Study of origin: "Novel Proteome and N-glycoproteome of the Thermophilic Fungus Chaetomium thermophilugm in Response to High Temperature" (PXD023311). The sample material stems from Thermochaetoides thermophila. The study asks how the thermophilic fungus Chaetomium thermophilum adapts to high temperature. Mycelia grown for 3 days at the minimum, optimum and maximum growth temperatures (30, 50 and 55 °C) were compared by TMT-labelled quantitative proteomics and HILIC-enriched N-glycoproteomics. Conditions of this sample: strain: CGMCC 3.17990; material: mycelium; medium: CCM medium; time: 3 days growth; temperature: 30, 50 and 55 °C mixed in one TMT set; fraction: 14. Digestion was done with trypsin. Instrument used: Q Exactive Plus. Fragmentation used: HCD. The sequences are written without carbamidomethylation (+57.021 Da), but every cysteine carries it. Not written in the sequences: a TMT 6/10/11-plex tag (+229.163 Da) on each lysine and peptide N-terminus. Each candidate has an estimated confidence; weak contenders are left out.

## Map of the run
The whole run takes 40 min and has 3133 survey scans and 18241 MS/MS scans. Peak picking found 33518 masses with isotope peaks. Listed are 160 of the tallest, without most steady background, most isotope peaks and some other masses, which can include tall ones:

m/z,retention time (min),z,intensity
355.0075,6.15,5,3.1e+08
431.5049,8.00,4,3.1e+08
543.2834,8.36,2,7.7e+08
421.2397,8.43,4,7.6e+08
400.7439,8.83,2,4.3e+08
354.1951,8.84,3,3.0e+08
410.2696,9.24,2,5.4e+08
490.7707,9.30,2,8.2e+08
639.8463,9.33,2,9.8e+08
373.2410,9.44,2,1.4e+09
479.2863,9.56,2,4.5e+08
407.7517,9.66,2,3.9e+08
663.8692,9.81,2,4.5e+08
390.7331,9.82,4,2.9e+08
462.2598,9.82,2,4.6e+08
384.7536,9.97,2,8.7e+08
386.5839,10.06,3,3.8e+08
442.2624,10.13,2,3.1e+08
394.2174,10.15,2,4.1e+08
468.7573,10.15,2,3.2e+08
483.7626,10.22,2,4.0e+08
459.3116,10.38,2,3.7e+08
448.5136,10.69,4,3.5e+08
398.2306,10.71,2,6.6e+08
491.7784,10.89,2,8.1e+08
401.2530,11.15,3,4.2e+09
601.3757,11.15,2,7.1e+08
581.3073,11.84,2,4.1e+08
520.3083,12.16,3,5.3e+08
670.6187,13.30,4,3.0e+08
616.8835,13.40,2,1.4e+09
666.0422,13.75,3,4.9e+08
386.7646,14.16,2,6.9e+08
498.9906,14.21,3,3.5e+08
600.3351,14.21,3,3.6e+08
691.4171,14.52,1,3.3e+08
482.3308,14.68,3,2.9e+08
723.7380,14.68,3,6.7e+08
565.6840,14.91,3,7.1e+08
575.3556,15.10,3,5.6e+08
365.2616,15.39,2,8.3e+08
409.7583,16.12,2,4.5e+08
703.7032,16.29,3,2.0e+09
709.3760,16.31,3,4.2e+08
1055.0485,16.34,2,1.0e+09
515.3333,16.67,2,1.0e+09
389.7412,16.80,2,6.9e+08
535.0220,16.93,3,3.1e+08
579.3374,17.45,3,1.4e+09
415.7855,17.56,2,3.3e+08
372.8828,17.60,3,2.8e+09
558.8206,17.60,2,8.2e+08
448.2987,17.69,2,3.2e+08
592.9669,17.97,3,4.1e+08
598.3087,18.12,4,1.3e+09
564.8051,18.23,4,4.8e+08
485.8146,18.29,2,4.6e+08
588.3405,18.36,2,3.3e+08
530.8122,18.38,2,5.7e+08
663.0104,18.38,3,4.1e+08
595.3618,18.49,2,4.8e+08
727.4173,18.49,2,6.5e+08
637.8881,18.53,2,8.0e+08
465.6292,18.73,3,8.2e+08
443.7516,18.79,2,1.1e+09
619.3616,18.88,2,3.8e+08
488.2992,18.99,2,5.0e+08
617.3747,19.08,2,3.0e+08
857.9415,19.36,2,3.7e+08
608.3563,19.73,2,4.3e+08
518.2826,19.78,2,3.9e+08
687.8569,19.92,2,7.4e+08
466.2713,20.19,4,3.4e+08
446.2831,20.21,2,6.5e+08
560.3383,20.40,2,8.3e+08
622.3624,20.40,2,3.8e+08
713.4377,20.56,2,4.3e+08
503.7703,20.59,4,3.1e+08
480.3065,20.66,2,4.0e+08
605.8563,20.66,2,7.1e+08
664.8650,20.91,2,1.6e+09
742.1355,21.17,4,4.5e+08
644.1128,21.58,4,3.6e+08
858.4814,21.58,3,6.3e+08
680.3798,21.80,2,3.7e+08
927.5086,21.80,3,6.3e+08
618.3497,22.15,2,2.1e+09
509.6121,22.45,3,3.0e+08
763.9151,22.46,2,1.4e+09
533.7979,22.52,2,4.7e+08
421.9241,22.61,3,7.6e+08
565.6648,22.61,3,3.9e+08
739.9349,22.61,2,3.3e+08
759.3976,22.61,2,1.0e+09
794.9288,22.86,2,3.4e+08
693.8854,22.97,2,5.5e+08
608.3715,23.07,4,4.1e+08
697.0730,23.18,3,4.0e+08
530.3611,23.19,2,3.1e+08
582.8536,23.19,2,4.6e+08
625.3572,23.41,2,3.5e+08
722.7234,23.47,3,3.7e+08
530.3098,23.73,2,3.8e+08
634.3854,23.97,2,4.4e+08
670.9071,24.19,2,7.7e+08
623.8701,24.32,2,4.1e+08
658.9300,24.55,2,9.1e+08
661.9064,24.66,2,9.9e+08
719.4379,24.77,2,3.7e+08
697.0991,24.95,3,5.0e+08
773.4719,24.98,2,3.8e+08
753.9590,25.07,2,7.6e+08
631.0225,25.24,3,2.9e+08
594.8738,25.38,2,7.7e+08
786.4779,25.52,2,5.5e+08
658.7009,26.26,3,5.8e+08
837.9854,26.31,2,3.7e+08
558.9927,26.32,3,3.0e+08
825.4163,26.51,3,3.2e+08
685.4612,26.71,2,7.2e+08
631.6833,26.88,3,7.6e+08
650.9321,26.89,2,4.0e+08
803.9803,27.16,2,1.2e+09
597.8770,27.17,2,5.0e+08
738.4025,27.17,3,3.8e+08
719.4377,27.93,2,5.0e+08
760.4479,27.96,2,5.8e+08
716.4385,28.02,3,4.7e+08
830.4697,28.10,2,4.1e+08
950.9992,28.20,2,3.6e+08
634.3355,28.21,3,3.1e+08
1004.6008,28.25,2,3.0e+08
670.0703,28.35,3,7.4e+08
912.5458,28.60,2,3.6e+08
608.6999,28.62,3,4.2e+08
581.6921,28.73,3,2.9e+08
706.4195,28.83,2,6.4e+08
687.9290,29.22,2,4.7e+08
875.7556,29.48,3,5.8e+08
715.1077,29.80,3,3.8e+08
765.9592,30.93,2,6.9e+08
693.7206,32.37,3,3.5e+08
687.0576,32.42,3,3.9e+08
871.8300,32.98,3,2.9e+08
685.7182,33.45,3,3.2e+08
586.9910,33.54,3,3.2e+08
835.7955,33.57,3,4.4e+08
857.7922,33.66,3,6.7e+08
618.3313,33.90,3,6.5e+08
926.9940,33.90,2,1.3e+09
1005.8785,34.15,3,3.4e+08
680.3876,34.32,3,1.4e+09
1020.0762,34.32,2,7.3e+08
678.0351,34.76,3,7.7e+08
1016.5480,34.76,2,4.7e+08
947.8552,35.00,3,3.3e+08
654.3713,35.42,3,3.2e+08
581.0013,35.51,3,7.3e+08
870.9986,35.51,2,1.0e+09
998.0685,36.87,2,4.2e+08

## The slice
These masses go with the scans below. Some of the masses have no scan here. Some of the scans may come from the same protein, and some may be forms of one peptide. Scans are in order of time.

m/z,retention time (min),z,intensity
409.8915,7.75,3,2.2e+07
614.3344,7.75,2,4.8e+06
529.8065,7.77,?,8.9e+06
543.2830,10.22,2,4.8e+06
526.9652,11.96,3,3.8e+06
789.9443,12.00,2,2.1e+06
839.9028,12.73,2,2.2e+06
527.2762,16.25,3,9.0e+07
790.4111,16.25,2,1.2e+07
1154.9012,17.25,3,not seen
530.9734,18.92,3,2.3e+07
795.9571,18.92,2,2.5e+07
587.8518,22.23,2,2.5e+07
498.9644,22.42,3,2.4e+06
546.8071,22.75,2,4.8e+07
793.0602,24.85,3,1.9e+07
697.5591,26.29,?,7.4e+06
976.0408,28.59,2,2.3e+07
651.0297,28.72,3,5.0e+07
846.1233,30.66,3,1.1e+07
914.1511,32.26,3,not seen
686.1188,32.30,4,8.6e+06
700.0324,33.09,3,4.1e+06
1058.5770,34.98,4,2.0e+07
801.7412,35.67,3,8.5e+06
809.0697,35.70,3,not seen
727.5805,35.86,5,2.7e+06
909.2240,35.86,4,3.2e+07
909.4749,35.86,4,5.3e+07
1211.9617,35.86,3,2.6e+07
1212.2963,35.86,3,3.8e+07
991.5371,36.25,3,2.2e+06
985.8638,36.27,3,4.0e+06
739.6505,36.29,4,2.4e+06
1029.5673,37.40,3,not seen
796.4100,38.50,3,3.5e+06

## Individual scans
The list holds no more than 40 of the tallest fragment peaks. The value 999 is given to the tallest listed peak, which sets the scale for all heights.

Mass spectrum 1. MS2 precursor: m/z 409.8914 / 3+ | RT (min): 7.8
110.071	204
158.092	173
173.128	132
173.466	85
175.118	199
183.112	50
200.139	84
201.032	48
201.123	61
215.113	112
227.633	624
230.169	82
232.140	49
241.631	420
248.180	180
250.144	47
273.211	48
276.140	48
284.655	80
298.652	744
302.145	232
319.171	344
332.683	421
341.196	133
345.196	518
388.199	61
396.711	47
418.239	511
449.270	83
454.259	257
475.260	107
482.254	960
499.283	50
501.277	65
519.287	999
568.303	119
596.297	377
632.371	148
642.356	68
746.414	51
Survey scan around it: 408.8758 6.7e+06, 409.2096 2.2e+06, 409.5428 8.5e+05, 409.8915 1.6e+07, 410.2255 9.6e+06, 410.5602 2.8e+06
Peak identities: 175.118 y1; 232.140 y2; 319.171 y3; 418.239 y4; 519.287 y5; 632.371 y6; 746.414 y7; 345.196 b1; 482.254 b2; 241.631 b2++; 596.297 b3; 298.652 b3++; 158.092 y1-NH3; 215.113 y2-NH3; 302.145 y3-NH3; 501.277 y5-H2O; 396.711 b5-H2O++; 454.259 a2; 568.303 a3; 173.128 internal TV-CO; 183.112 internal TV-H2O; 201.123 internal TV; 110.071 immonium H; 230.169 cleaved tag
Candidate peptides:
1. DHNITVSGR: 0.99
Protein: ATP-dependent RNA helicase DBP2 (DBP2, G0SFM2, Chaetomium thermophilum)

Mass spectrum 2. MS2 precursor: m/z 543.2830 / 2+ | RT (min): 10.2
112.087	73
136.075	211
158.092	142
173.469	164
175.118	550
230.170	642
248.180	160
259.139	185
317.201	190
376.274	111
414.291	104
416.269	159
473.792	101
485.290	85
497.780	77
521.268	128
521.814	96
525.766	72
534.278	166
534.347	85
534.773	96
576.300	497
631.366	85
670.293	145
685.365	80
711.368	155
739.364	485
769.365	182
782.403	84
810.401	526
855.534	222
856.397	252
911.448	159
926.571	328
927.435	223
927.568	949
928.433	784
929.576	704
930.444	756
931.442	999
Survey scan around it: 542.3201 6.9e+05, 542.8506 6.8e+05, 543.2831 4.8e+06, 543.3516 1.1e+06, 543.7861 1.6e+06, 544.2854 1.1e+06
Peak identities: 175.118 y1; 670.293 y5; 769.365 y6; 317.201 b1; 416.269 b2; 576.300 b3; 739.364 b4; 810.401 b5; 911.448 b6; 158.092 y1-NH3; 259.139 y2-NH3; 711.368 a4; 782.403 a5; 534.278 precursor-H2O++; 534.773 precursor-NH3++; 112.087 immonium R-NH3; 136.075 immonium Y; 230.170 cleaved tag
Candidate peptides:
1. SVCYATR: 0.99
Protein: Putative bifunctional purine biosynthesis protein (CTHT_0057880, G0SCN7, Chaetomium thermophilum)

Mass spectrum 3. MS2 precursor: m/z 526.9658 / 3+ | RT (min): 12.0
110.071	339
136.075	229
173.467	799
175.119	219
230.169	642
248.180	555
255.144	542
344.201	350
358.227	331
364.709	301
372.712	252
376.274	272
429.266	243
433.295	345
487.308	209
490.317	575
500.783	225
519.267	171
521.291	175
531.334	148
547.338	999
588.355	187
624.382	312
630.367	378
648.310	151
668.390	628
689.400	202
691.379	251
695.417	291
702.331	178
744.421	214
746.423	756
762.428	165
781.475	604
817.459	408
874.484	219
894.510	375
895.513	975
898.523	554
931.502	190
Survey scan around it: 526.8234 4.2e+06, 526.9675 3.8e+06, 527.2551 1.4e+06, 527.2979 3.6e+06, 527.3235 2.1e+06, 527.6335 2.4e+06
Peak identities: 376.274 y1; 433.295 y2; 490.317 y3; 547.338 y4; 762.428 y7; 531.334 b3; 588.355 b4; 689.400 b5; 746.423 b6; 817.459 b7; 874.484 b8; 931.502 b9; 344.201 y6-H2O++; 744.421 y7-H2O; 372.712 y7-H2O++; 521.291 precursor-NH3+++; 230.169 cleaved tag
Candidate peptides:
1. TSLGTGAGGTGGGK: 0.99
Protein: Putative oxysterol binding protein (CTHT_0051110, G0SDA8, Chaetomium thermophilum)
Probably mixed in: QAPAALPR, charge 2, m/z 526.82; its peaks: 175.119 y1; 429.266 b2; 624.382 y6; 668.390 b5; 695.417 y7; 781.475 b6

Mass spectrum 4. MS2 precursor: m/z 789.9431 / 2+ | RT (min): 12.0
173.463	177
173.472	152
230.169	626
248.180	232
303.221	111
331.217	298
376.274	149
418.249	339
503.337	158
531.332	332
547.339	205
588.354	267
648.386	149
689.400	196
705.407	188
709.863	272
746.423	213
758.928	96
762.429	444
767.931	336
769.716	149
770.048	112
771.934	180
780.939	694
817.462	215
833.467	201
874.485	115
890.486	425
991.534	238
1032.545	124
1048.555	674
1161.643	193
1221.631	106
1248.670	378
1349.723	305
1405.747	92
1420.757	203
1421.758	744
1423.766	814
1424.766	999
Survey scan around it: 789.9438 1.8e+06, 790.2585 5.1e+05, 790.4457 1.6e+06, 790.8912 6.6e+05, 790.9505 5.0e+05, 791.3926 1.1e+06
Same neutral mass as scan 3, at another charge and at about the same time. Recurring here: that scan's b4, b5, b6, b7, b8, y1, y4 and y7.
Peak identities: 376.274 y1; 547.339 y4; 648.386 y5; 705.407 y6; 762.429 y7; 833.467 y8; 890.486 y9; 991.534 y10; 1048.555 y11; 1161.643 y12; 1248.670 y13; 331.217 b1; 418.249 b2; 531.332 b3; 588.354 b4; 689.400 b5; 746.423 b6; 817.462 b7; 874.485 b8; 1032.545 b10; 303.221 a1; 503.337 a3; 780.939 precursor-H2O++; 230.169 cleaved tag
Candidate peptides:
1. TSLGTGAGGTGGGK: 0.99
Protein: Putative oxysterol binding protein (CTHT_0051110, G0SDA8, Chaetomium thermophilum)

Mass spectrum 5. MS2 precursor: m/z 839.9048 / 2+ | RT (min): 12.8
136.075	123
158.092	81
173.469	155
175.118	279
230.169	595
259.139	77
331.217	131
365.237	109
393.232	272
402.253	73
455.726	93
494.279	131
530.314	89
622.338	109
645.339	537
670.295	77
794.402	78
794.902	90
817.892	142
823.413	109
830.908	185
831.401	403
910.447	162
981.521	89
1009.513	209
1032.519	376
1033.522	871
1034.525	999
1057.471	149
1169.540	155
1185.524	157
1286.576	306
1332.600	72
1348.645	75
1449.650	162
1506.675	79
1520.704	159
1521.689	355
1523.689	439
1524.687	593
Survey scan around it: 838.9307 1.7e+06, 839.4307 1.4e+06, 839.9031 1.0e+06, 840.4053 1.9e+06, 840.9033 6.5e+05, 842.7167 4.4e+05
Relative to scan 2, the neutral mass is about 593.24 Da heavier. Recurring here: that scan's y1 and y5. Shifted by that mass: scan 2's b1 to 910.447 (b6 here), b2 to 1009.513 (b7 here), b3 to 1169.540 (b8 here), b4 to 1332.600 (b9 here).
Peak identities: 175.118 y1; 670.295 y5; 1057.471 y9; 1185.524 y10; 1286.576 y11; 393.232 b1; 494.279 b2; 622.338 b3; 823.413 b5; 910.447 b6; 1009.513 b7; 1169.540 b8; 1332.600 b9; 158.092 y1-NH3; 259.139 y2-NH3; 365.237 a1; 981.521 a7; 136.075 immonium Y; 230.169 cleaved tag
Candidate peptides:
1. YTQSNSVCYATR: 0.99
Protein: Putative bifunctional purine biosynthesis protein (CTHT_0057880, G0SCN7, Chaetomium thermophilum)

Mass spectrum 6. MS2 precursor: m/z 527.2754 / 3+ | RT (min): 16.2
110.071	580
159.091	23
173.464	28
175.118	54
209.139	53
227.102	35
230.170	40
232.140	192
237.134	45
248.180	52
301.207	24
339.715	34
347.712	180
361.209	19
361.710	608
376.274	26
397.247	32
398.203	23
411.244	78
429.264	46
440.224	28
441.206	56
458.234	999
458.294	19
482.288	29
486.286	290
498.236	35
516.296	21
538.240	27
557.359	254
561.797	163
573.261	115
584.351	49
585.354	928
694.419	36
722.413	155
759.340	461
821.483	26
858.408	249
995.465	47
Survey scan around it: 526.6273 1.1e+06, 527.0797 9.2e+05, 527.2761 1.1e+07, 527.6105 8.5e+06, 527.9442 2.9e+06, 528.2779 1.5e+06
Peak identities: 175.118 y1; 232.140 y2; 458.234 y4; 573.261 y5; 759.340 y6; 858.408 y7; 995.465 y8; 498.236 y8++; 301.207 b1; 429.264 b2; 486.286 b3; 585.354 b4; 722.413 b5; 361.710 b5++; 821.483 b6; 411.244 b6++; 561.797 b8++; 440.224 y4-H2O; 441.206 y4-NH3; 458.294 a3; 557.359 a4; 694.419 a5; 209.139 internal VH-CO; 227.102 internal PE; 237.134 internal VH; 538.240 internal HVWD; 110.071 immonium H; 159.091 immonium W; 230.170 cleaved tag
Candidate peptides:
1. AQGVHVWDPEGR: 0.99
Protein: Ornithine aminotransferase (CTHT_0070940, G0SFI4, Chaetomium thermophilum)

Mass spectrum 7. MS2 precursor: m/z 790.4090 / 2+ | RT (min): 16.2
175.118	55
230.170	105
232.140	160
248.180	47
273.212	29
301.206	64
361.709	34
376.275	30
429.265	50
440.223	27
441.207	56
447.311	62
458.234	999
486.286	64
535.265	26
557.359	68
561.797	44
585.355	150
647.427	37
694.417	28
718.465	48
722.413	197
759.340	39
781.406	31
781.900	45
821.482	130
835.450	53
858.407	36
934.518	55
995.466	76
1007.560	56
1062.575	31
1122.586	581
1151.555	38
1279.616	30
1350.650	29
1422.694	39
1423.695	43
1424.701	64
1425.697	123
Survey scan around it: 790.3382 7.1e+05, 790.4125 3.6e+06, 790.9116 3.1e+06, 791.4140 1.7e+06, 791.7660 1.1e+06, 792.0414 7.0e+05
The same neutral mass as scan 6, at another charge and at about the same time. The peaks in common include that scan's b6, b8++, y1, y2, y4, y6, y7 and y8.
Peak identities: 175.118 y1; 232.140 y2; 458.234 y4; 759.340 y6; 858.407 y7; 995.466 y8; 1151.555 y10; 1279.616 y11; 301.206 b1; 429.265 b2; 486.286 b3; 585.355 b4; 722.413 b5; 821.482 b6; 1007.560 b7; 1122.586 b8; 561.797 b8++; 440.223 y4-H2O; 441.207 y4-NH3; 273.212 a1; 557.359 a4; 694.417 a5; 781.406 precursor-H2O++; 781.900 precursor-NH3++; 230.170 cleaved tag
Candidate peptides:
1. AQGVHVWDPEGR: 0.99
Protein: Ornithine aminotransferase (CTHT_0070940, G0SFI4, Chaetomium thermophilum)

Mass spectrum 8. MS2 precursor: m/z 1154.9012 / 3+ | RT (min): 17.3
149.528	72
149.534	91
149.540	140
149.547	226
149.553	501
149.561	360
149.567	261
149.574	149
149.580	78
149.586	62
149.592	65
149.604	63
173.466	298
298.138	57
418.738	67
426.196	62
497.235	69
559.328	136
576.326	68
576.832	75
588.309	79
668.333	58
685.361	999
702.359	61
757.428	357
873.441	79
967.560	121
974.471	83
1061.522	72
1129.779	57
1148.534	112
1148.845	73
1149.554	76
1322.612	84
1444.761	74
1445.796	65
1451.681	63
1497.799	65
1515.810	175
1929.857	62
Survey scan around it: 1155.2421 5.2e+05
Peak identities: 588.309 y5; 685.361 y6; 873.441 y8; 1061.522 y10; 1322.612 y13; 559.328 b3; 757.428 b5; 967.560 b7; 1444.761 b12; 1515.810 b13; 668.333 y6-NH3; 1929.857 y19-H2O; 1497.799 b13-H2O; 298.138 internal PAE; 426.196 internal PAEQ; 497.235 internal PAEQA
Candidate peptides:
1. EISPTPLTTSTSAPAEQAQ[Deamidated]SSSSTSTPPSQTR: 0.40
2. EISPTPLTTSTSAPAEQAQSSSSTSTPPSQTR with an M+1 precursor: 0.35
3. EISPTPLTTSTSAPAEQ[Deamidated]AQSSSSTSTPPSQTR: 0.15
Protein: ABC1 atypical kinase-like domain-containing protein (CTHT_0067700, G0SGV4, Chaetomium thermophilum)

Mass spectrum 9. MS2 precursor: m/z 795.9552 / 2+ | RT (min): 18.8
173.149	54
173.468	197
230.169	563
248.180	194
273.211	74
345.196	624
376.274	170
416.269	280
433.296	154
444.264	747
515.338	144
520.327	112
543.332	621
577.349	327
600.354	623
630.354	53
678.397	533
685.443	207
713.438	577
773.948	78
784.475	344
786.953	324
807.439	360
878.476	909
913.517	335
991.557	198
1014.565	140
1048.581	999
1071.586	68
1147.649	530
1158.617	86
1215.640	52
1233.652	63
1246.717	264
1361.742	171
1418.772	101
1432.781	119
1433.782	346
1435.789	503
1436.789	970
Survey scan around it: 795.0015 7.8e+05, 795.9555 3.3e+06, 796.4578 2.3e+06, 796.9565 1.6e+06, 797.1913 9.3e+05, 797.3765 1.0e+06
Peak identities: 376.274 y1; 433.296 y2; 520.327 y3; 577.349 y4; 678.397 y5; 807.439 y6; 878.476 y7; 991.557 y8; 1048.581 y9; 1147.649 y10; 1246.717 y11; 345.196 b1; 444.264 b2; 543.332 b3; 600.354 b4; 713.438 b5; 784.475 b6; 913.517 b7; 1014.565 b8; 1071.586 b9; 1158.617 b10; 1215.640 b11; 416.269 a2; 515.338 a3; 685.443 a5; 786.953 precursor-H2O++; 230.169 cleaved tag
Candidate peptides:
1. DVVGIAETGSGK: 0.99
Protein: ATP-dependent RNA helicase DBP2 (DBP2, G0SFM2, Chaetomium thermophilum)

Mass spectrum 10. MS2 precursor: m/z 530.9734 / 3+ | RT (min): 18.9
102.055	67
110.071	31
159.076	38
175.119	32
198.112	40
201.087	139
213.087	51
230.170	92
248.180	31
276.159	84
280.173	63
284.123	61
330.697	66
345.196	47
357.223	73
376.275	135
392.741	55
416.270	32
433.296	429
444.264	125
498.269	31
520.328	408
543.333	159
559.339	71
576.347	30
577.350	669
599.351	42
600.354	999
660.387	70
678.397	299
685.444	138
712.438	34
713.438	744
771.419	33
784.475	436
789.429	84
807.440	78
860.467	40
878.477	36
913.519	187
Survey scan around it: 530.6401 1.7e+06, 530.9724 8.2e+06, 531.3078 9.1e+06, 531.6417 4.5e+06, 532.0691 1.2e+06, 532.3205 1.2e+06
Same neutral mass as scan 9, at another charge and at about the same time. Recurring here: scan 9's b7, y1, y2, y3, y4, y5, y6 and y7.
Peak identities: 376.275 y1; 433.296 y2; 520.328 y3; 577.350 y4; 678.397 y5; 807.440 y6; 878.477 y7; 345.196 b1; 444.264 b2; 543.333 b3; 600.354 b4; 713.438 b5; 784.475 b6; 913.519 b7; 559.339 y4-H2O; 280.173 y4-H2O++; 660.387 y5-H2O; 330.697 y5-H2O++; 789.429 y6-H2O; 860.467 y7-H2O; 416.270 a2; 685.444 a5; 159.076 internal TG; 201.087 internal AE; 102.055 immonium E; 230.170 cleaved tag
Candidate peptides:
1. DVVGIAETGSGK: 0.99
Protein: ATP-dependent RNA helicase DBP2 (DBP2, G0SFM2, Chaetomium thermophilum)

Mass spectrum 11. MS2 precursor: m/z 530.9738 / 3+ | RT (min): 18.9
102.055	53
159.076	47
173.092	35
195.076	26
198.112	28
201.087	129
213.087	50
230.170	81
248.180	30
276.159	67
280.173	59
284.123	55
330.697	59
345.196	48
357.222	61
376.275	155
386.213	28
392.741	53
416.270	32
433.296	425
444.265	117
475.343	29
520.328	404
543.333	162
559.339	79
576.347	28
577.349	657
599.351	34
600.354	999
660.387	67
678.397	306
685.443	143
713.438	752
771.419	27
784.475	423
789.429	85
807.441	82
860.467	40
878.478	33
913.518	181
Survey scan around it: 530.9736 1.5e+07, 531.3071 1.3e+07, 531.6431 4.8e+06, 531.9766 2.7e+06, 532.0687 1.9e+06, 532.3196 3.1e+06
The same precursor as scan 10 and at about the same time. The peaks in common include that scan's b7, y1, y2, y3, y4, y5, y6 and y7.
Peak identities: 376.275 y1; 433.296 y2; 520.328 y3; 577.349 y4; 678.397 y5; 807.441 y6; 878.478 y7; 345.196 b1; 444.265 b2; 543.333 b3; 600.354 b4; 713.438 b5; 784.475 b6; 913.518 b7; 559.339 y4-H2O; 280.173 y4-H2O++; 660.387 y5-H2O; 330.697 y5-H2O++; 789.429 y6-H2O; 860.467 y7-H2O; 416.270 a2; 685.443 a5; 159.076 internal TG; 173.092 internal AE-CO; 201.087 internal AE; 102.055 immonium E; 230.170 cleaved tag
Candidate peptides:
1. DVVGIAETGSGK: 0.99
Protein: ATP-dependent RNA helicase DBP2 (DBP2, G0SFM2, Chaetomium thermophilum)

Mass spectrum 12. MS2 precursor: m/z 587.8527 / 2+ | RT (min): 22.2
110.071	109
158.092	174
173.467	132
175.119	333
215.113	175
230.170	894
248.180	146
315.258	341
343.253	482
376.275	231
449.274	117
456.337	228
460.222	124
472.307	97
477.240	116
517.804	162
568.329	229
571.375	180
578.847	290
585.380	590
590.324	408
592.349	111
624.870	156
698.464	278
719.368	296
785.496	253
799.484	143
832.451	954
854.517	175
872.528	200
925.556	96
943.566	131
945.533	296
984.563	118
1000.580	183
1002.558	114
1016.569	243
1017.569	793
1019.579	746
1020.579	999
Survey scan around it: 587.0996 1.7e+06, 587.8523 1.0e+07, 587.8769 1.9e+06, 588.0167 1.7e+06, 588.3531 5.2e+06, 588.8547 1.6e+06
Peak identities: 175.119 y1; 477.240 y5; 590.324 y6; 719.368 y7; 832.451 y8; 343.253 b1; 456.337 b2; 585.380 b3; 698.464 b4; 785.496 b5; 872.528 b6; 943.566 b7; 1000.580 b8; 158.092 y1-NH3; 215.113 y2-NH3; 854.517 b6-H2O; 925.556 b7-H2O; 315.258 a1; 578.847 precursor-H2O++; 230.170 cleaved tag
Candidate peptides:
1. ILELSSAGR: 0.99
Protein: IMP-specific 5'-nucleotidase 1 (CTHT_0011740, G0S0Z1, Chaetomium thermophilum)

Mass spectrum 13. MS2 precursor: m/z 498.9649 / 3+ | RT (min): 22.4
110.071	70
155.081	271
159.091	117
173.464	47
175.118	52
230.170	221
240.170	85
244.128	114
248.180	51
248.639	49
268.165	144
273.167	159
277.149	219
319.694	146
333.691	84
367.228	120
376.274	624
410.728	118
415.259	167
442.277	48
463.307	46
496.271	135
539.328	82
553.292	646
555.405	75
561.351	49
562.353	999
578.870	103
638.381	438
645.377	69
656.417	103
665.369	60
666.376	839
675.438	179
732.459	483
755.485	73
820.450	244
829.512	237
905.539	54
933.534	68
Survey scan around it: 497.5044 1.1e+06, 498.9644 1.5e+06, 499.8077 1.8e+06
Peak identities: 376.274 y1; 562.353 y2; 675.438 y3; 732.459 y4; 829.512 y5; 415.259 y5++; 367.228 b1; 496.271 b2; 248.639 b2++; 553.292 b3; 277.149 b3++; 666.376 b4; 333.691 b4++; 820.450 b6; 410.728 b6++; 933.534 b7; 273.167 y2-NH3++; 638.381 a4; 905.539 a7; 155.081 internal PG; 268.165 internal GLP; 110.071 immonium H; 159.091 immonium W; 230.170 cleaved tag
Candidate peptides:
1. HEGLPGLWK: 0.99
Protein: Mitochondrial thiamine pyrophosphate carrier 1 (CTHT_0053070, G0SDU9, Chaetomium thermophilum)

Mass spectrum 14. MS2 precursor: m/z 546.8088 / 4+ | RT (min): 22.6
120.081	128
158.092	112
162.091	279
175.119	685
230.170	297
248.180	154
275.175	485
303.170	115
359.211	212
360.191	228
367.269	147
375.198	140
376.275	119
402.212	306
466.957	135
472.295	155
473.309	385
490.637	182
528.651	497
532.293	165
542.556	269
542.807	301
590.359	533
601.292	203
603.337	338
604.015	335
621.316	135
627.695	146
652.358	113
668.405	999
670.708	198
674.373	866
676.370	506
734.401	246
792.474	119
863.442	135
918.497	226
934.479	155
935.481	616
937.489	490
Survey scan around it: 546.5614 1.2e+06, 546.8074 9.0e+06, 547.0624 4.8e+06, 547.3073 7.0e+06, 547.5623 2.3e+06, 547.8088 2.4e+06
Peak identities: no ion series assigned
Candidate peptides: not identified

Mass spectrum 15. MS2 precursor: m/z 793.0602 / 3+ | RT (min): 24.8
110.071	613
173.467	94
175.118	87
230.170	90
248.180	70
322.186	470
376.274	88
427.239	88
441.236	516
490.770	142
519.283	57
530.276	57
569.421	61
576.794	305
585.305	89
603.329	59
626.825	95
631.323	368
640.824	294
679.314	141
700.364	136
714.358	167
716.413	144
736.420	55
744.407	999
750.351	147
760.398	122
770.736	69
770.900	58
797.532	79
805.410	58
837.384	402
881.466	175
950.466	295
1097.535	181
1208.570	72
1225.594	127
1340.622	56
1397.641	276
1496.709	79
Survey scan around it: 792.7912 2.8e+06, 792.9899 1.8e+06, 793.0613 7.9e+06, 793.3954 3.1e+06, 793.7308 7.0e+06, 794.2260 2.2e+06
Peak identities: 175.118 y1; 322.186 y2; 679.314 y6; 750.351 y7; 837.384 y8; 950.466 y9; 1097.535 y10; 1225.594 y11; 1340.622 y12; 1397.641 y13; 1496.709 y14; 530.276 b3; 631.323 b4; 744.407 b5; 881.466 b6; 441.236 b6++; 490.770 b7++; 519.283 b8++; 576.794 b9++; 640.824 b10++; 714.358 b11++; 770.900 b12++; 1208.570 y11-NH3; 805.410 b13-H2O++; 603.329 a4; 716.413 a5; 110.071 immonium H; 230.170 cleaved tag
Candidate peptides:
1. GENTLHVGDQFLSAGANDFR: 0.99
Protein: IMP-specific 5'-nucleotidase 1 (CTHT_0011740, G0S0Z1, Chaetomium thermophilum)

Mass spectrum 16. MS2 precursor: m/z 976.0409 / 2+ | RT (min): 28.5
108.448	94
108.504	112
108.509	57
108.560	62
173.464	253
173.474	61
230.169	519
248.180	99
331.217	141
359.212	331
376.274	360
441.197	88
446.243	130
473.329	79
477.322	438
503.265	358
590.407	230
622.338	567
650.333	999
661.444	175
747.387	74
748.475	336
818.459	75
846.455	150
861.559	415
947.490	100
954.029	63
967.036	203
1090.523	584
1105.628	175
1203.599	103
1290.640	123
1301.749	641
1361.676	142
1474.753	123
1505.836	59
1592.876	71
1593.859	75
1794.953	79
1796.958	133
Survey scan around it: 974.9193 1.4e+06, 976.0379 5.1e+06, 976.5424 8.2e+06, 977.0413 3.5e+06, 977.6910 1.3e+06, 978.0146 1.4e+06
Peak identities: 376.274 y1; 477.322 y2; 590.407 y3; 661.444 y4; 748.475 y5; 861.559 y6; 1105.628 y8; 1301.749 y10; 1505.836 y12; 1592.876 y13; 359.212 b1; 446.243 b2; 503.265 b3; 650.333 b4; 747.387 b5; 846.455 b6; 1090.523 b8; 1203.599 b9; 1290.640 b10; 1361.676 b11; 1474.753 b12; 331.217 a1; 622.338 a4; 818.459 a6; 967.036 precursor-H2O++; 441.197 internal PVED; 230.169 cleaved tag
Candidate peptides:
1. ESGFPVEDISAITK: 0.99
Protein: Putative bifunctional purine biosynthesis protein (CTHT_0057880, G0SCN7, Chaetomium thermophilum)

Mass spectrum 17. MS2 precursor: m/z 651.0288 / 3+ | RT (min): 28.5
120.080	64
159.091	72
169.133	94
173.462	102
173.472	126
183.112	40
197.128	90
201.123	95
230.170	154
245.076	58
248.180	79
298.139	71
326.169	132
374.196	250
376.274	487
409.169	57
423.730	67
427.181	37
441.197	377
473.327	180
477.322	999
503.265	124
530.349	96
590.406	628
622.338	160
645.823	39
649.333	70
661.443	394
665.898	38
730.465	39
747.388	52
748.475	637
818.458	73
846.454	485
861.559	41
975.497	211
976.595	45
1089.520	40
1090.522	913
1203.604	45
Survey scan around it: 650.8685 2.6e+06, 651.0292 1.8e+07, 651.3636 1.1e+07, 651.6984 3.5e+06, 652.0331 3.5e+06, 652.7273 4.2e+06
The same neutral mass as scan 16, at another charge and at about the same time. Shared peaks include scan 16's b8, b9, y1, y2, y3, y4, y5 and y6.
Peak identities: 376.274 y1; 477.322 y2; 590.406 y3; 661.443 y4; 748.475 y5; 861.559 y6; 503.265 b3; 747.388 b5; 846.454 b6; 975.497 b7; 1090.522 b8; 1203.604 b9; 730.465 y5-H2O; 818.458 a6; 169.133 internal PV-CO; 183.112 internal IS-H2O; 197.128 internal PV; 201.123 internal IS; 245.076 internal ED; 326.169 internal PVE; 441.197 internal PVED; 120.080 immonium F; 230.170 cleaved tag
Candidate peptides:
1. ESGFPVEDISAITK: 0.99
Protein: Putative bifunctional purine biosynthesis protein (CTHT_0057880, G0SCN7, Chaetomium thermophilum)

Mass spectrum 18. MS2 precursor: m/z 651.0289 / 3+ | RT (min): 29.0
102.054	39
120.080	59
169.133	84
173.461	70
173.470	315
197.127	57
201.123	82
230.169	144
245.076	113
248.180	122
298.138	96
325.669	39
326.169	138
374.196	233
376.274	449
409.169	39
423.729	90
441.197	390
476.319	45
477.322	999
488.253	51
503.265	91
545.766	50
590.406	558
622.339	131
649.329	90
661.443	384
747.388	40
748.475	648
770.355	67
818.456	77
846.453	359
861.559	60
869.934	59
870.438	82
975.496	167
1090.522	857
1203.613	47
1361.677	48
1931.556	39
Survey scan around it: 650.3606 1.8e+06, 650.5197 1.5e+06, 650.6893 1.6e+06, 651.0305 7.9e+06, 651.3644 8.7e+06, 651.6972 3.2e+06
The same precursor as scan 17. The peaks in common include that scan's b8, b9, y1, y2, y3, y4, y5 and y6.
Peak identities: 376.274 y1; 477.322 y2; 590.406 y3; 661.443 y4; 748.475 y5; 861.559 y6; 503.265 b3; 747.388 b5; 846.453 b6; 975.496 b7; 1090.522 b8; 1203.613 b9; 1361.677 b11; 818.456 a6; 169.133 internal PV-CO; 197.127 internal PV; 201.123 internal IS; 245.076 internal ED; 326.169 internal PVE; 441.197 internal PVED; 102.054 immonium E; 120.080 immonium F; 230.169 cleaved tag
Candidate peptides:
1. ESGFPVEDISAITK: 0.99
Protein: Putative bifunctional purine biosynthesis protein (CTHT_0057880, G0SCN7, Chaetomium thermophilum)

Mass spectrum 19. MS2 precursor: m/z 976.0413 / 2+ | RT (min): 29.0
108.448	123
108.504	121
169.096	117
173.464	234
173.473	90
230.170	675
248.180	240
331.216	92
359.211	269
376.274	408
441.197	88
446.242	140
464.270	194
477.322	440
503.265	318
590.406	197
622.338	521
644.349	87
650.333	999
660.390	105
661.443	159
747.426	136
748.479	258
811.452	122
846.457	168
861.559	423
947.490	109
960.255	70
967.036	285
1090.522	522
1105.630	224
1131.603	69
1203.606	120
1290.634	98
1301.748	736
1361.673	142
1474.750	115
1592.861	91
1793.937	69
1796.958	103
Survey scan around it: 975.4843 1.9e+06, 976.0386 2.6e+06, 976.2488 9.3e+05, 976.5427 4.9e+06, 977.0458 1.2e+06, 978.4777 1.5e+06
The same precursor as scan 16. Recurring here: scan 16's y2, y3, y4, y5, y6, y8, y10 and y13.
Peak identities: 376.274 y1; 477.322 y2; 590.406 y3; 661.443 y4; 748.479 y5; 861.559 y6; 1105.630 y8; 1301.748 y10; 1592.861 y13; 359.211 b1; 446.242 b2; 503.265 b3; 650.333 b4; 846.457 b6; 1090.522 b8; 1203.606 b9; 1290.634 b10; 1361.673 b11; 1474.750 b12; 331.216 a1; 622.338 a4; 967.036 precursor-H2O++; 441.197 internal PVED; 230.170 cleaved tag
Candidate peptides:
1. ESGFPVEDISAITK: 0.99
Protein: Putative bifunctional purine biosynthesis protein (CTHT_0057880, G0SCN7, Chaetomium thermophilum)

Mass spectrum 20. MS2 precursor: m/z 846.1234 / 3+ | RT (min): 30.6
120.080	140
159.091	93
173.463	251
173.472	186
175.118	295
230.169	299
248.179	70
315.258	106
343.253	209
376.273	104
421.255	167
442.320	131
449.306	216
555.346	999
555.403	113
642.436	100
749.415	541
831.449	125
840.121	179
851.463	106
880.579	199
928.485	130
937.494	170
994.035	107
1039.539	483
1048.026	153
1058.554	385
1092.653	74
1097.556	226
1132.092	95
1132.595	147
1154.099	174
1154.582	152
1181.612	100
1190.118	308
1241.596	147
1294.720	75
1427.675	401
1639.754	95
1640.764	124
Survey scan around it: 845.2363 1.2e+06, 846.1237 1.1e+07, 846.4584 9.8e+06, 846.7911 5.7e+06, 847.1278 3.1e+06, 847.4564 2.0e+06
Peak identities: 175.118 y1; 421.255 y3; 851.463 y7; 1039.539 y9; 1241.596 y11; 1427.675 y12; 1639.754 y14; 1048.026 y18++; 1097.556 y19++; 343.253 b1; 442.320 b2; 555.403 b3; 642.436 b4; 449.306 b6++; 555.346 b8++; 749.415 b11++; 937.494 b15++; 994.035 b16++; 1058.554 b17++; 1132.092 b18++; 880.579 b6-NH3; 1092.653 b8-NH3; 928.485 b15-H2O++; 315.258 a1; 840.121 precursor-H2O+++; 120.080 immonium F; 159.091 immonium W; 230.169 cleaved tag; 1132.595 b18++ M+1; 1640.764 y14 M+1
Candidate peptides:
1. LVLSVRPDWSDSTSTIEFVR: 0.99
Protein: ethanolamine kinase (CTHT_0009900, G0S0G1, Chaetomium thermophilum)

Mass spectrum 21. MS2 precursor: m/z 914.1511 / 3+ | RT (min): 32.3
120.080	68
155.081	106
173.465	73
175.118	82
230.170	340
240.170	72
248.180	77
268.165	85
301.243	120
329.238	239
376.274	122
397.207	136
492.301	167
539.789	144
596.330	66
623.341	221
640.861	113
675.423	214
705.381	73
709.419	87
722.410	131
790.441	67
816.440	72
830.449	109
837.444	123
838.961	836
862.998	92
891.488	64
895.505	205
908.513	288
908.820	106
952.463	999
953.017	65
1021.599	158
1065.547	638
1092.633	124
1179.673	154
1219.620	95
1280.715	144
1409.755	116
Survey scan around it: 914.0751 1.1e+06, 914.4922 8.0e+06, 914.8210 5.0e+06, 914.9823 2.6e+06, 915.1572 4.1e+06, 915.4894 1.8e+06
Peak identities: 175.118 y1; 329.238 b1; 492.301 b2; 623.341 b3; 722.410 b4; 837.444 b5; 952.463 b6; 1065.547 b7; 1219.620 b9; 301.243 a1; 268.165 internal IPG; 397.207 internal PGIE; 230.170 cleaved tag
Candidate peptides:
1. VYMVDDIPGIETSALAQAYARAR with an M+1 precursor: 0.90
Protein: Putative bifunctional purine biosynthesis protein (CTHT_0057880, G0SCN7, Chaetomium thermophilum)

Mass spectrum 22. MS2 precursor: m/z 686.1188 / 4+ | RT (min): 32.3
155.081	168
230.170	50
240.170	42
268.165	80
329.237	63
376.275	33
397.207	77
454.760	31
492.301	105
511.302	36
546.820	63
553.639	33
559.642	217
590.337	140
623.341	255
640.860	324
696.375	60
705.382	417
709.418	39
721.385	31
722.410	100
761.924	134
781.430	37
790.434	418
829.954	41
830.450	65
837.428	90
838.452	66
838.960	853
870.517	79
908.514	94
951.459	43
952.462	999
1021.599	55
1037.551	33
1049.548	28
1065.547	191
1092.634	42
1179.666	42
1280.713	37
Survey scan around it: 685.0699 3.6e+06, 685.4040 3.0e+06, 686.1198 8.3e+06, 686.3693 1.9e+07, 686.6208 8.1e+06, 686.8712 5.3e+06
Peak identities: 329.237 b1; 492.301 b2; 623.341 b3; 722.410 b4; 837.428 b5; 952.462 b6; 1065.547 b7; 1037.551 a7; 268.165 internal IPG; 397.207 internal PGIE; 230.170 cleaved tag
Candidate peptides:
1. VYMVDDIPGIETSALAQAYARAR with an M+2 precursor: 0.80
Protein: Putative bifunctional purine biosynthesis protein (CTHT_0057880, G0SCN7, Chaetomium thermophilum), if the peptide is right

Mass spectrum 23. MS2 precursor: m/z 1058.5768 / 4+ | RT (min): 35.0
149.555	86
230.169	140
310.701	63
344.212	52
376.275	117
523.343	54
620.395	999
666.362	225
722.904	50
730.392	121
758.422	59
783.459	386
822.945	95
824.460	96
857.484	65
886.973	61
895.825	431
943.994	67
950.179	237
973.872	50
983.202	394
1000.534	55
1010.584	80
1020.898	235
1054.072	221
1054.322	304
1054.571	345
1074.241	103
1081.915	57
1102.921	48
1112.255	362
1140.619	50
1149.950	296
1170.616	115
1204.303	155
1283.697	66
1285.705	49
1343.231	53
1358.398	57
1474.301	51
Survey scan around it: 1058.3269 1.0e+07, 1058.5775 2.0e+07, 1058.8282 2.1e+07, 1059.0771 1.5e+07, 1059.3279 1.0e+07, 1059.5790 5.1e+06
Peak identities: 376.275 y1; 523.343 y2; 620.395 y3; 310.701 y3++; 783.459 y4; 1010.584 y6; 1170.616 y7; 1283.697 y8; 344.212 b1; 730.392 b5; 666.362 b8++; 722.904 b9++; 758.422 b10++; 822.945 b11++; 886.973 b12++; 943.994 b13++; 1000.534 b14++; 824.460 b16+++; 857.484 b17+++; 1343.231 b18++; 895.825 b18+++; 950.179 b19+++; 1474.301 b20++; 983.202 b20+++; 1020.898 b21+++; 1074.241 b22+++; 1112.255 b23+++; 1149.950 b24+++; 1204.303 b25+++; 1054.072 precursor-NH3++++; 230.169 cleaved tag; 1054.322 precursor-NH3++++ M+1; 1054.571 precursor-NH3++++ M+2
Candidate peptides:
1. NLASDEKDLAEQNINKVDYVICNLYPFK with an M+1 precursor: 0.99
Protein: Putative bifunctional purine biosynthesis protein (CTHT_0057880, G0SCN7, Chaetomium thermophilum)

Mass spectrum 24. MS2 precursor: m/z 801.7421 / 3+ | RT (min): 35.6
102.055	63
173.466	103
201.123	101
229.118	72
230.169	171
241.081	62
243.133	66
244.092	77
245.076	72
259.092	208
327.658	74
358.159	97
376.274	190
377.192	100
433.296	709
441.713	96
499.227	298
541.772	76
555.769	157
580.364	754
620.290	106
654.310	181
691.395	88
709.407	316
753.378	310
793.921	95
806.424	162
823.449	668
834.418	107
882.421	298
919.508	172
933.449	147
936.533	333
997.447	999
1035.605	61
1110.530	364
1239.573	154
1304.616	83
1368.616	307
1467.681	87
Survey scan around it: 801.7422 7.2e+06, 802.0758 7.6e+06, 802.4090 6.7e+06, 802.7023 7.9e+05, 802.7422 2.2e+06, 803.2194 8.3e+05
Peak identities: 376.274 y1; 433.296 y2; 580.364 y3; 709.407 y4; 823.449 y5; 936.533 y6; 1035.605 y7; 654.310 b3; 753.378 b4; 882.421 b5; 997.447 b6; 1110.530 b7; 1239.573 b8; 1368.616 b9; 1467.681 b10; 691.395 y4-H2O; 806.424 y5-NH3; 919.508 y6-NH3; 933.449 b6-CH4SO; 1304.616 b9-CH4SO; 201.123 internal VE-CO; 229.118 internal VE; 241.081 internal EE-H2O; 243.133 internal IE; 244.092 internal NE; 245.076 internal ED; 259.092 internal EE; 358.159 internal EDI; 102.055 immonium E; 230.169 cleaved tag
Candidate peptides:
1. YNM[Oxidation]VEDIEEVLNEFGK: 0.99
Protein: Ornithine aminotransferase (CTHT_0070940, G0SFI4, Chaetomium thermophilum)

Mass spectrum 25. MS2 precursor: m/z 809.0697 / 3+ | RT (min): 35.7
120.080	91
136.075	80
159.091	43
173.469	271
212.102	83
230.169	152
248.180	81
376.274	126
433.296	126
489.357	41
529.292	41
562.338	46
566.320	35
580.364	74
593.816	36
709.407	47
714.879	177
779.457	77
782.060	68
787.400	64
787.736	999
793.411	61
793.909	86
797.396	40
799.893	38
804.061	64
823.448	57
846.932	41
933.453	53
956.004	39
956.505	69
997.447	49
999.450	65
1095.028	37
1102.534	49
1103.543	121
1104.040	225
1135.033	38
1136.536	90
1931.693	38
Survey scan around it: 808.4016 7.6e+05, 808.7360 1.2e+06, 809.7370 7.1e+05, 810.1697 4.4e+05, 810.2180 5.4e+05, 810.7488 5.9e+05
Peak identities: 376.274 y1; 433.296 y2; 580.364 y3; 709.407 y4; 823.448 y5; 593.816 y8++; 714.879 y10++; 997.447 b6; 933.453 b6-CH4SO; 787.736 precursor-CH4SO+++; 120.080 immonium F; 136.075 immonium Y; 230.169 cleaved tag
Candidate peptides:
1. YNM[Oxidation]VEDIEEVLNEFGK and a sodium ion in place of a proton (+21.982 Da), position not fixed by the fragments: 0.40
Protein: Ornithine aminotransferase (CTHT_0070940, G0SFI4, Chaetomium thermophilum), if the peptide is right

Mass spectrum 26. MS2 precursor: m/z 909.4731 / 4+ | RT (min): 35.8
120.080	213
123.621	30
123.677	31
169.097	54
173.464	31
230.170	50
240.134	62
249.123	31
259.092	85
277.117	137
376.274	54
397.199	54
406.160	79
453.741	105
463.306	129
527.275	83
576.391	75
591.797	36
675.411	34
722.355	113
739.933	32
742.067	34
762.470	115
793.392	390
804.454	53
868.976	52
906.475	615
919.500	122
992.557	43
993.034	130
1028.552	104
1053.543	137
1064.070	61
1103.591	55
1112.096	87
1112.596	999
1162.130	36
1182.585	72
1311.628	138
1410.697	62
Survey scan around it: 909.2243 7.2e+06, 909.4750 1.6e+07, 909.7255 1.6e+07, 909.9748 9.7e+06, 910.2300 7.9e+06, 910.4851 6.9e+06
Peak identities: 376.274 y1; 463.306 y2; 576.391 y3; 762.470 y4; 992.557 y6; 675.411 y7++; 739.933 y8++; 804.454 y9++; 868.976 y10++; 919.500 y11++; 993.034 y12++; 1028.552 y13++; 1064.070 y14++; 1112.596 y15++; 742.067 y15+++; 1162.130 y16++; 722.355 b4; 793.392 b5; 906.475 b6; 1053.543 b7; 1182.585 b8; 1311.628 b9; 1410.697 b10; 1103.591 y15-H2O++; 169.097 internal PA; 240.134 internal PAA; 249.123 internal FT; 259.092 internal EE; 277.117 internal FE; 406.160 internal FEE; 120.080 immonium F; 230.170 cleaved tag
Candidate peptides:
1. ESFEALFEEVPAAFTEEEKTEWLSK with an M+1 precursor: 0.99
Protein: Putative bifunctional purine biosynthesis protein (CTHT_0057880, G0SCN7, Chaetomium thermophilum)

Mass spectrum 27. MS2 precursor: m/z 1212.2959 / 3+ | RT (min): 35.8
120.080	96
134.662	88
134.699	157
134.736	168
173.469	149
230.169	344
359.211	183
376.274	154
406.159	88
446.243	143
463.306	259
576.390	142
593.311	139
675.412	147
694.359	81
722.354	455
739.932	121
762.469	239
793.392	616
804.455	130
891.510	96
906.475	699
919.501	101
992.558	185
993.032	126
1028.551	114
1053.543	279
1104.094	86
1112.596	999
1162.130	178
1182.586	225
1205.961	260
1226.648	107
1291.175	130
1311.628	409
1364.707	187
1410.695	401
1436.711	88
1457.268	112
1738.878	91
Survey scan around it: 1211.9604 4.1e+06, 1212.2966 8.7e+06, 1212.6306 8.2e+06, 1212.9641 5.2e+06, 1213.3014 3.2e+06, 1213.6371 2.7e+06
Peak identities: 376.274 y1; 463.306 y2; 576.390 y3; 762.469 y4; 891.510 y5; 992.558 y6; 675.412 y7++; 739.932 y8++; 804.455 y9++; 919.501 y11++; 993.032 y12++; 1028.551 y13++; 1112.596 y15++; 1162.130 y16++; 1226.648 y17++; 1291.175 y18++; 1364.707 y19++; 359.211 b1; 446.243 b2; 593.311 b3; 722.354 b4; 793.392 b5; 906.475 b6; 1053.543 b7; 1182.586 b8; 1311.628 b9; 1410.695 b10; 1436.711 b21++; 694.359 a4; 1205.961 precursor-H2O+++; 406.159 internal FEE; 120.080 immonium F; 230.169 cleaved tag
Candidate peptides:
1. ESFEALFEEVPAAFTEEEKTEWLSK with an M+1 precursor: 0.99
Protein: Putative bifunctional purine biosynthesis protein (CTHT_0057880, G0SCN7, Chaetomium thermophilum)

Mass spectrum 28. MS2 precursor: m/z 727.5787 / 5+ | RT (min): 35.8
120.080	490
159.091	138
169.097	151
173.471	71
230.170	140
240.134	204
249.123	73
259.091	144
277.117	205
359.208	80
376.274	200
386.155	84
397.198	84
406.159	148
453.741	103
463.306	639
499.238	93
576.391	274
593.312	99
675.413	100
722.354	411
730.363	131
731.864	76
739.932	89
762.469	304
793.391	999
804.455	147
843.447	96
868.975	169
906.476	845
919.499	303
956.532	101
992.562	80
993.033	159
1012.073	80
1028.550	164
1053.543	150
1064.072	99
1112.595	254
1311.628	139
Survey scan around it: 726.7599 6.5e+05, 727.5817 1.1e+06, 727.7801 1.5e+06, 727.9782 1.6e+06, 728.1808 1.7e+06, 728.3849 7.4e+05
Peak identities: 376.274 y1; 463.306 y2; 576.391 y3; 762.469 y4; 992.562 y6; 675.413 y7++; 739.932 y8++; 804.455 y9++; 868.975 y10++; 919.499 y11++; 993.033 y12++; 1028.550 y13++; 1064.072 y14++; 1112.595 y15++; 359.208 b1; 593.312 b3; 722.354 b4; 793.391 b5; 906.476 b6; 1053.543 b7; 1311.628 b9; 169.097 internal PA; 240.134 internal PAA; 249.123 internal FT; 259.091 internal EE; 277.117 internal FE; 406.159 internal FEE; 120.080 immonium F; 159.091 immonium W; 230.170 cleaved tag
Candidate peptides:
1. ESFEALFEEVPAAFTEEEKTEWLSK: 0.99
Protein: Putative bifunctional purine biosynthesis protein (CTHT_0057880, G0SCN7, Chaetomium thermophilum)

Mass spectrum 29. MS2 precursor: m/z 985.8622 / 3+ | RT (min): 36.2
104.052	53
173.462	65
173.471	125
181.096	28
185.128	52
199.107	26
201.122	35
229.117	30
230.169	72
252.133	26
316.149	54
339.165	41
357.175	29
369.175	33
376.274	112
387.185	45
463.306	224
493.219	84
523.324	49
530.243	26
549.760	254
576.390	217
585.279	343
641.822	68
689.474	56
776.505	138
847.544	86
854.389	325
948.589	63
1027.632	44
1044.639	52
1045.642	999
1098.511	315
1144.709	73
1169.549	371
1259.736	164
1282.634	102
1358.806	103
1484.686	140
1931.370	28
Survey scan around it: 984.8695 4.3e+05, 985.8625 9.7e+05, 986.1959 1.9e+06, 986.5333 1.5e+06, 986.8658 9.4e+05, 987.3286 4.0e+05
Peak identities: 376.274 y1; 463.306 y2; 576.390 y3; 689.474 y4; 776.505 y5; 847.544 y6; 948.589 y7; 1045.642 y8; 523.324 y8++; 1144.709 y9; 1259.736 y10; 1358.806 y11; 854.389 b6; 1098.511 b8; 1169.549 b9; 1282.634 b10; 1484.686 b12; 1027.632 y8-H2O; 181.096 internal PT-H2O; 185.128 internal IA; 199.107 internal PT; 201.122 internal LS; 229.117 internal DI; 316.149 internal LSD; 357.175 internal PTAS; 387.185 internal ALSD; 104.052 immonium M; 230.169 cleaved tag
Candidate peptides:
1. MSSFGDMIALSDIVDVPTASIISK: 0.99
Protein: Putative bifunctional purine biosynthesis protein (CTHT_0057880, G0SCN7, Chaetomium thermophilum)

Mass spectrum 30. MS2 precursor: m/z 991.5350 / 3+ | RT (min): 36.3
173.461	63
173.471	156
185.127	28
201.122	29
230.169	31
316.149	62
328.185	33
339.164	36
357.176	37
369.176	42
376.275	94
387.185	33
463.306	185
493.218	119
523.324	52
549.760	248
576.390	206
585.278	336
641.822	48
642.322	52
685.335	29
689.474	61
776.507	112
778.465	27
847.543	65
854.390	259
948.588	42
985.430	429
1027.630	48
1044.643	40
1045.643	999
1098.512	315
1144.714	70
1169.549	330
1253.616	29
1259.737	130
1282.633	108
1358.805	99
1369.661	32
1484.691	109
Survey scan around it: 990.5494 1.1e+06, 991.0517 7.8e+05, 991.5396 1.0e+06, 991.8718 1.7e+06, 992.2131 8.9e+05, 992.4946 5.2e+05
Peak identities: 376.275 y1; 463.306 y2; 576.390 y3; 689.474 y4; 776.507 y5; 847.543 y6; 948.588 y7; 854.390 b6; 985.430 b7; 1098.512 b8; 1169.549 b9; 1282.633 b10; 1369.661 b11; 1484.691 b12; 185.127 internal IA; 201.122 internal LS; 316.149 internal LSD; 328.185 internal DIV; 387.185 internal ALSD; 230.169 cleaved tag
Candidate peptides:
1. MSSFGDMIALSDIVDVP[Oxidation]TASIISK with an M+1 precursor: 0.90
Protein: Putative bifunctional purine biosynthesis protein (CTHT_0057880, G0SCN7, Chaetomium thermophilum)

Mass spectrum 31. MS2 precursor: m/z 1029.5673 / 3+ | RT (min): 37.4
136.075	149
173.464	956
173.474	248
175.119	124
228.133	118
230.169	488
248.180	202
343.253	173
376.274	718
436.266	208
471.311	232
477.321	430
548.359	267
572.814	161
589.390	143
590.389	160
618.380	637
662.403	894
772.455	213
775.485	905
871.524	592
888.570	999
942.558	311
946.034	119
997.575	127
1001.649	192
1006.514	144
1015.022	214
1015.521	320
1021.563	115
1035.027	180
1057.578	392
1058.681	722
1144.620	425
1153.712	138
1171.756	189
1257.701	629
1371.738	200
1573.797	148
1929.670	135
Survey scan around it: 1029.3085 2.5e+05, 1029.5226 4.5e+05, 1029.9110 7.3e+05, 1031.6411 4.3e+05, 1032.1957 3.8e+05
Peak identities: 376.274 y1; 477.321 y2; 548.359 y3; 662.403 y4; 775.485 y5; 888.570 y6; 1001.649 y7; 1058.681 y8; 1171.756 y9; 343.253 b1; 471.311 b2; 618.380 b3; 772.455 b5; 871.524 b6; 942.558 b7; 1057.578 b8; 1144.620 b9; 1257.701 b10; 1371.738 b11; 1573.797 b13; 590.389 a3; 228.133 internal IN; 230.169 cleaved tag
Candidate peptides:
1. IQFPGVADSINSDLDNLGILLNATK: 0.90
Protein: ABC1 atypical kinase-like domain-containing protein (CTHT_0067700, G0SGV4, Chaetomium thermophilum)

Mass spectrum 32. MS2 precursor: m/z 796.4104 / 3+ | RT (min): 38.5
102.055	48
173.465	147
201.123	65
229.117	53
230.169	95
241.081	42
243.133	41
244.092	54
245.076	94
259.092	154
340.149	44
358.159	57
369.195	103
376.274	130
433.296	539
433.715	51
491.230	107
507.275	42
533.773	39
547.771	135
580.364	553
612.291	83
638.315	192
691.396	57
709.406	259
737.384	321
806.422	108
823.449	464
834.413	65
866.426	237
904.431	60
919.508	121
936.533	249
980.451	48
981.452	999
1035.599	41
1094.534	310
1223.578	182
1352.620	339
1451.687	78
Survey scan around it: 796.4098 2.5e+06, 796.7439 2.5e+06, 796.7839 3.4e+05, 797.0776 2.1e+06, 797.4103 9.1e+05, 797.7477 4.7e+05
Compared with scan 24, the neutral mass is about 16.00 Da lighter. The peaks in common include scan 24's y1, y2, y3, y4, y5, y6 and y7. Shifted by that mass: that scan's b3 to 638.315, b4 to 737.384, b5 to 866.426, b6 to 981.452, b7 to 1094.534.
Peak identities: 376.274 y1; 433.296 y2; 580.364 y3; 709.406 y4; 823.449 y5; 936.533 y6; 1035.599 y7; 507.275 b2; 638.315 b3; 737.384 b4; 866.426 b5; 981.452 b6; 1094.534 b7; 1223.578 b8; 1352.620 b9; 1451.687 b10; 691.396 y4-H2O; 806.422 y5-NH3; 919.508 y6-NH3; 201.123 internal VE-CO; 229.117 internal VE; 241.081 internal EE-H2O; 243.133 internal IE; 244.092 internal NE; 245.076 internal ED; 259.092 internal EE; 340.149 internal EDI-H2O; 358.159 internal EDI; 102.055 immonium E; 230.169 cleaved tag
Candidate peptides:
1. YNMVEDIEEVLNEFGK: 0.99
Protein: Ornithine aminotransferase (CTHT_0070940, G0SFI4, Chaetomium thermophilum)

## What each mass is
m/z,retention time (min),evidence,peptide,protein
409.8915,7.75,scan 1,DHNITVSGR,DBP2
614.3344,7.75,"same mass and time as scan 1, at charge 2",DHNITVSGR,DBP2
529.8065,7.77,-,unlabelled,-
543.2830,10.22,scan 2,SVCYATR,Putative bifunctional purine biosynthesis protein (G0SCN7)
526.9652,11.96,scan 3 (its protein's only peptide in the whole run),TSLGTGAGGTGGGK,Putative oxysterol binding protein (G0SDA8) (rests on one peptide)
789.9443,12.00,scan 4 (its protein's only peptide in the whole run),TSLGTGAGGTGGGK,Putative oxysterol binding protein (G0SDA8) (rests on one peptide)
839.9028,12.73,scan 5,YTQSNSVCYATR,Putative bifunctional purine biosynthesis protein (G0SCN7)
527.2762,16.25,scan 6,AQGVHVWDPEGR,Ornithine aminotransferase (G0SFI4)
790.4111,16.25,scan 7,AQGVHVWDPEGR,Ornithine aminotransferase (G0SFI4)
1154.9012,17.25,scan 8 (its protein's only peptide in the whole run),EISPTPLTTSTSAPAEQAQ[Deamidated]SSSSTSTPPSQTR (uncertain),ABC1 atypical kinase-like domain-containing protein (G0SGV4) (rests on one peptide)
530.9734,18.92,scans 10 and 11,DVVGIAETGSGK,DBP2
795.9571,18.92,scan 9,DVVGIAETGSGK,DBP2
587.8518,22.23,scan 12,ILELSSAGR,IMP-specific 5'-nucleotidase 1 (G0S0Z1)
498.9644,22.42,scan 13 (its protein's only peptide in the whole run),HEGLPGLWK,Mitochondrial thiamine pyrophosphate carrier 1 (G0SDU9) (rests on one peptide)
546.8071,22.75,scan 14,unlabelled,-
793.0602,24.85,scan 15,GENTLHVGDQFLSAGANDFR,IMP-specific 5'-nucleotidase 1 (G0S0Z1)
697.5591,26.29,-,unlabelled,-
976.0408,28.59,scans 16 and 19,ESGFPVEDISAITK,Putative bifunctional purine biosynthesis protein (G0SCN7)
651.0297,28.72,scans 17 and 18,ESGFPVEDISAITK,Putative bifunctional purine biosynthesis protein (G0SCN7)
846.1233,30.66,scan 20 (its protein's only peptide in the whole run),LVLSVRPDWSDSTSTIEFVR,ethanolamine kinase (G0S0G1) (rests on one peptide)
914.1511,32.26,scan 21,VYMVDDIPGIETSALAQAYARAR with an M+1 precursor,Putative bifunctional purine biosynthesis protein (G0SCN7)
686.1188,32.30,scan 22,VYMVDDIPGIETSALAQAYARAR with an M+2 precursor (uncertain),"Putative bifunctional purine biosynthesis protein (G0SCN7), if the peptide is right"
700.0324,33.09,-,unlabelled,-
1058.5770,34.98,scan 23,NLASDEKDLAEQNINKVDYVICNLYPFK with an M+1 precursor,Putative bifunctional purine biosynthesis protein (G0SCN7)
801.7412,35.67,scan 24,YNM[Oxidation]VEDIEEVLNEFGK,Ornithine aminotransferase (G0SFI4)
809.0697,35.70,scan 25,"YNM[Oxidation]VEDIEEVLNEFGK plus a sodium ion in place of a proton (+21.982 Da), site not determined (only a guess)","Ornithine aminotransferase (G0SFI4), if the peptide is right"
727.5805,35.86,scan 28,ESFEALFEEVPAAFTEEEKTEWLSK,Putative bifunctional purine biosynthesis protein (G0SCN7)
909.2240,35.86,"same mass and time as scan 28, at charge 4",ESFEALFEEVPAAFTEEEKTEWLSK,Putative bifunctional purine biosynthesis protein (G0SCN7)
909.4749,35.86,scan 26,ESFEALFEEVPAAFTEEEKTEWLSK with an M+1 precursor,Putative bifunctional purine biosynthesis protein (G0SCN7)
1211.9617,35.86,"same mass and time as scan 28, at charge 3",ESFEALFEEVPAAFTEEEKTEWLSK,Putative bifunctional purine biosynthesis protein (G0SCN7)
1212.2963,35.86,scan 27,ESFEALFEEVPAAFTEEEKTEWLSK with an M+1 precursor,Putative bifunctional purine biosynthesis protein (G0SCN7)
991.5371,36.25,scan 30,MSSFGDMIALSDIVDVP[Oxidation]TASIISK with an M+1 precursor,Putative bifunctional purine biosynthesis protein (G0SCN7)
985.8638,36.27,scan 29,MSSFGDMIALSDIVDVPTASIISK,Putative bifunctional purine biosynthesis protein (G0SCN7)
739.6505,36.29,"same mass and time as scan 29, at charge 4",MSSFGDMIALSDIVDVPTASIISK,Putative bifunctional purine biosynthesis protein (G0SCN7)
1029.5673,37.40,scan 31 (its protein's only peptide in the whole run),IQFPGVADSINSDLDNLGILLNATK,ABC1 atypical kinase-like domain-containing protein (G0SGV4) (rests on one peptide)
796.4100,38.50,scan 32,YNMVEDIEEVLNEFGK,Ornithine aminotransferase (G0SFI4)

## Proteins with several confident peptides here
- Scans 1, 9, 10 and 11: 2 peptides of ATP-dependent RNA helicase DBP2 (DBP2, G0SFM2, Chaetomium thermophilum). These scans cover residues 114-122 and 168-179 of its 556 residues.
- Scans 2, 5, 16, 17, 18, 19, 21, 23, 26, 27, 28, 29 and 30: 7 peptides of Putative bifunctional purine biosynthesis protein (CTHT_0057880, G0SCN7, Chaetomium thermophilum). These scans cover residues 43-56, 80-107, 284-306, 311-334, 427-438 and 507-531 of its 593 residues. Scan 22 may belong here too.
- Scans 6, 7, 24 and 32: 2 peptides of Ornithine aminotransferase (CTHT_0070940, G0SFI4, Chaetomium thermophilum). These scans cover residues 52-63 and 204-219 of its 447 residues. Scan 25 may belong here too.
- Scans 8 and 31: 2 peptides of ABC1 atypical kinase-like domain-containing protein (CTHT_0067700, G0SGV4, Chaetomium thermophilum). These scans cover residues 137-168 and 537-561 of its 827 residues.
- Scans 12 and 15: 2 peptides of IMP-specific 5'-nucleotidase 1 (CTHT_0011740, G0S0Z1, Chaetomium thermophilum). These scans cover residues 325-333 and 377-396 of its 428 residues.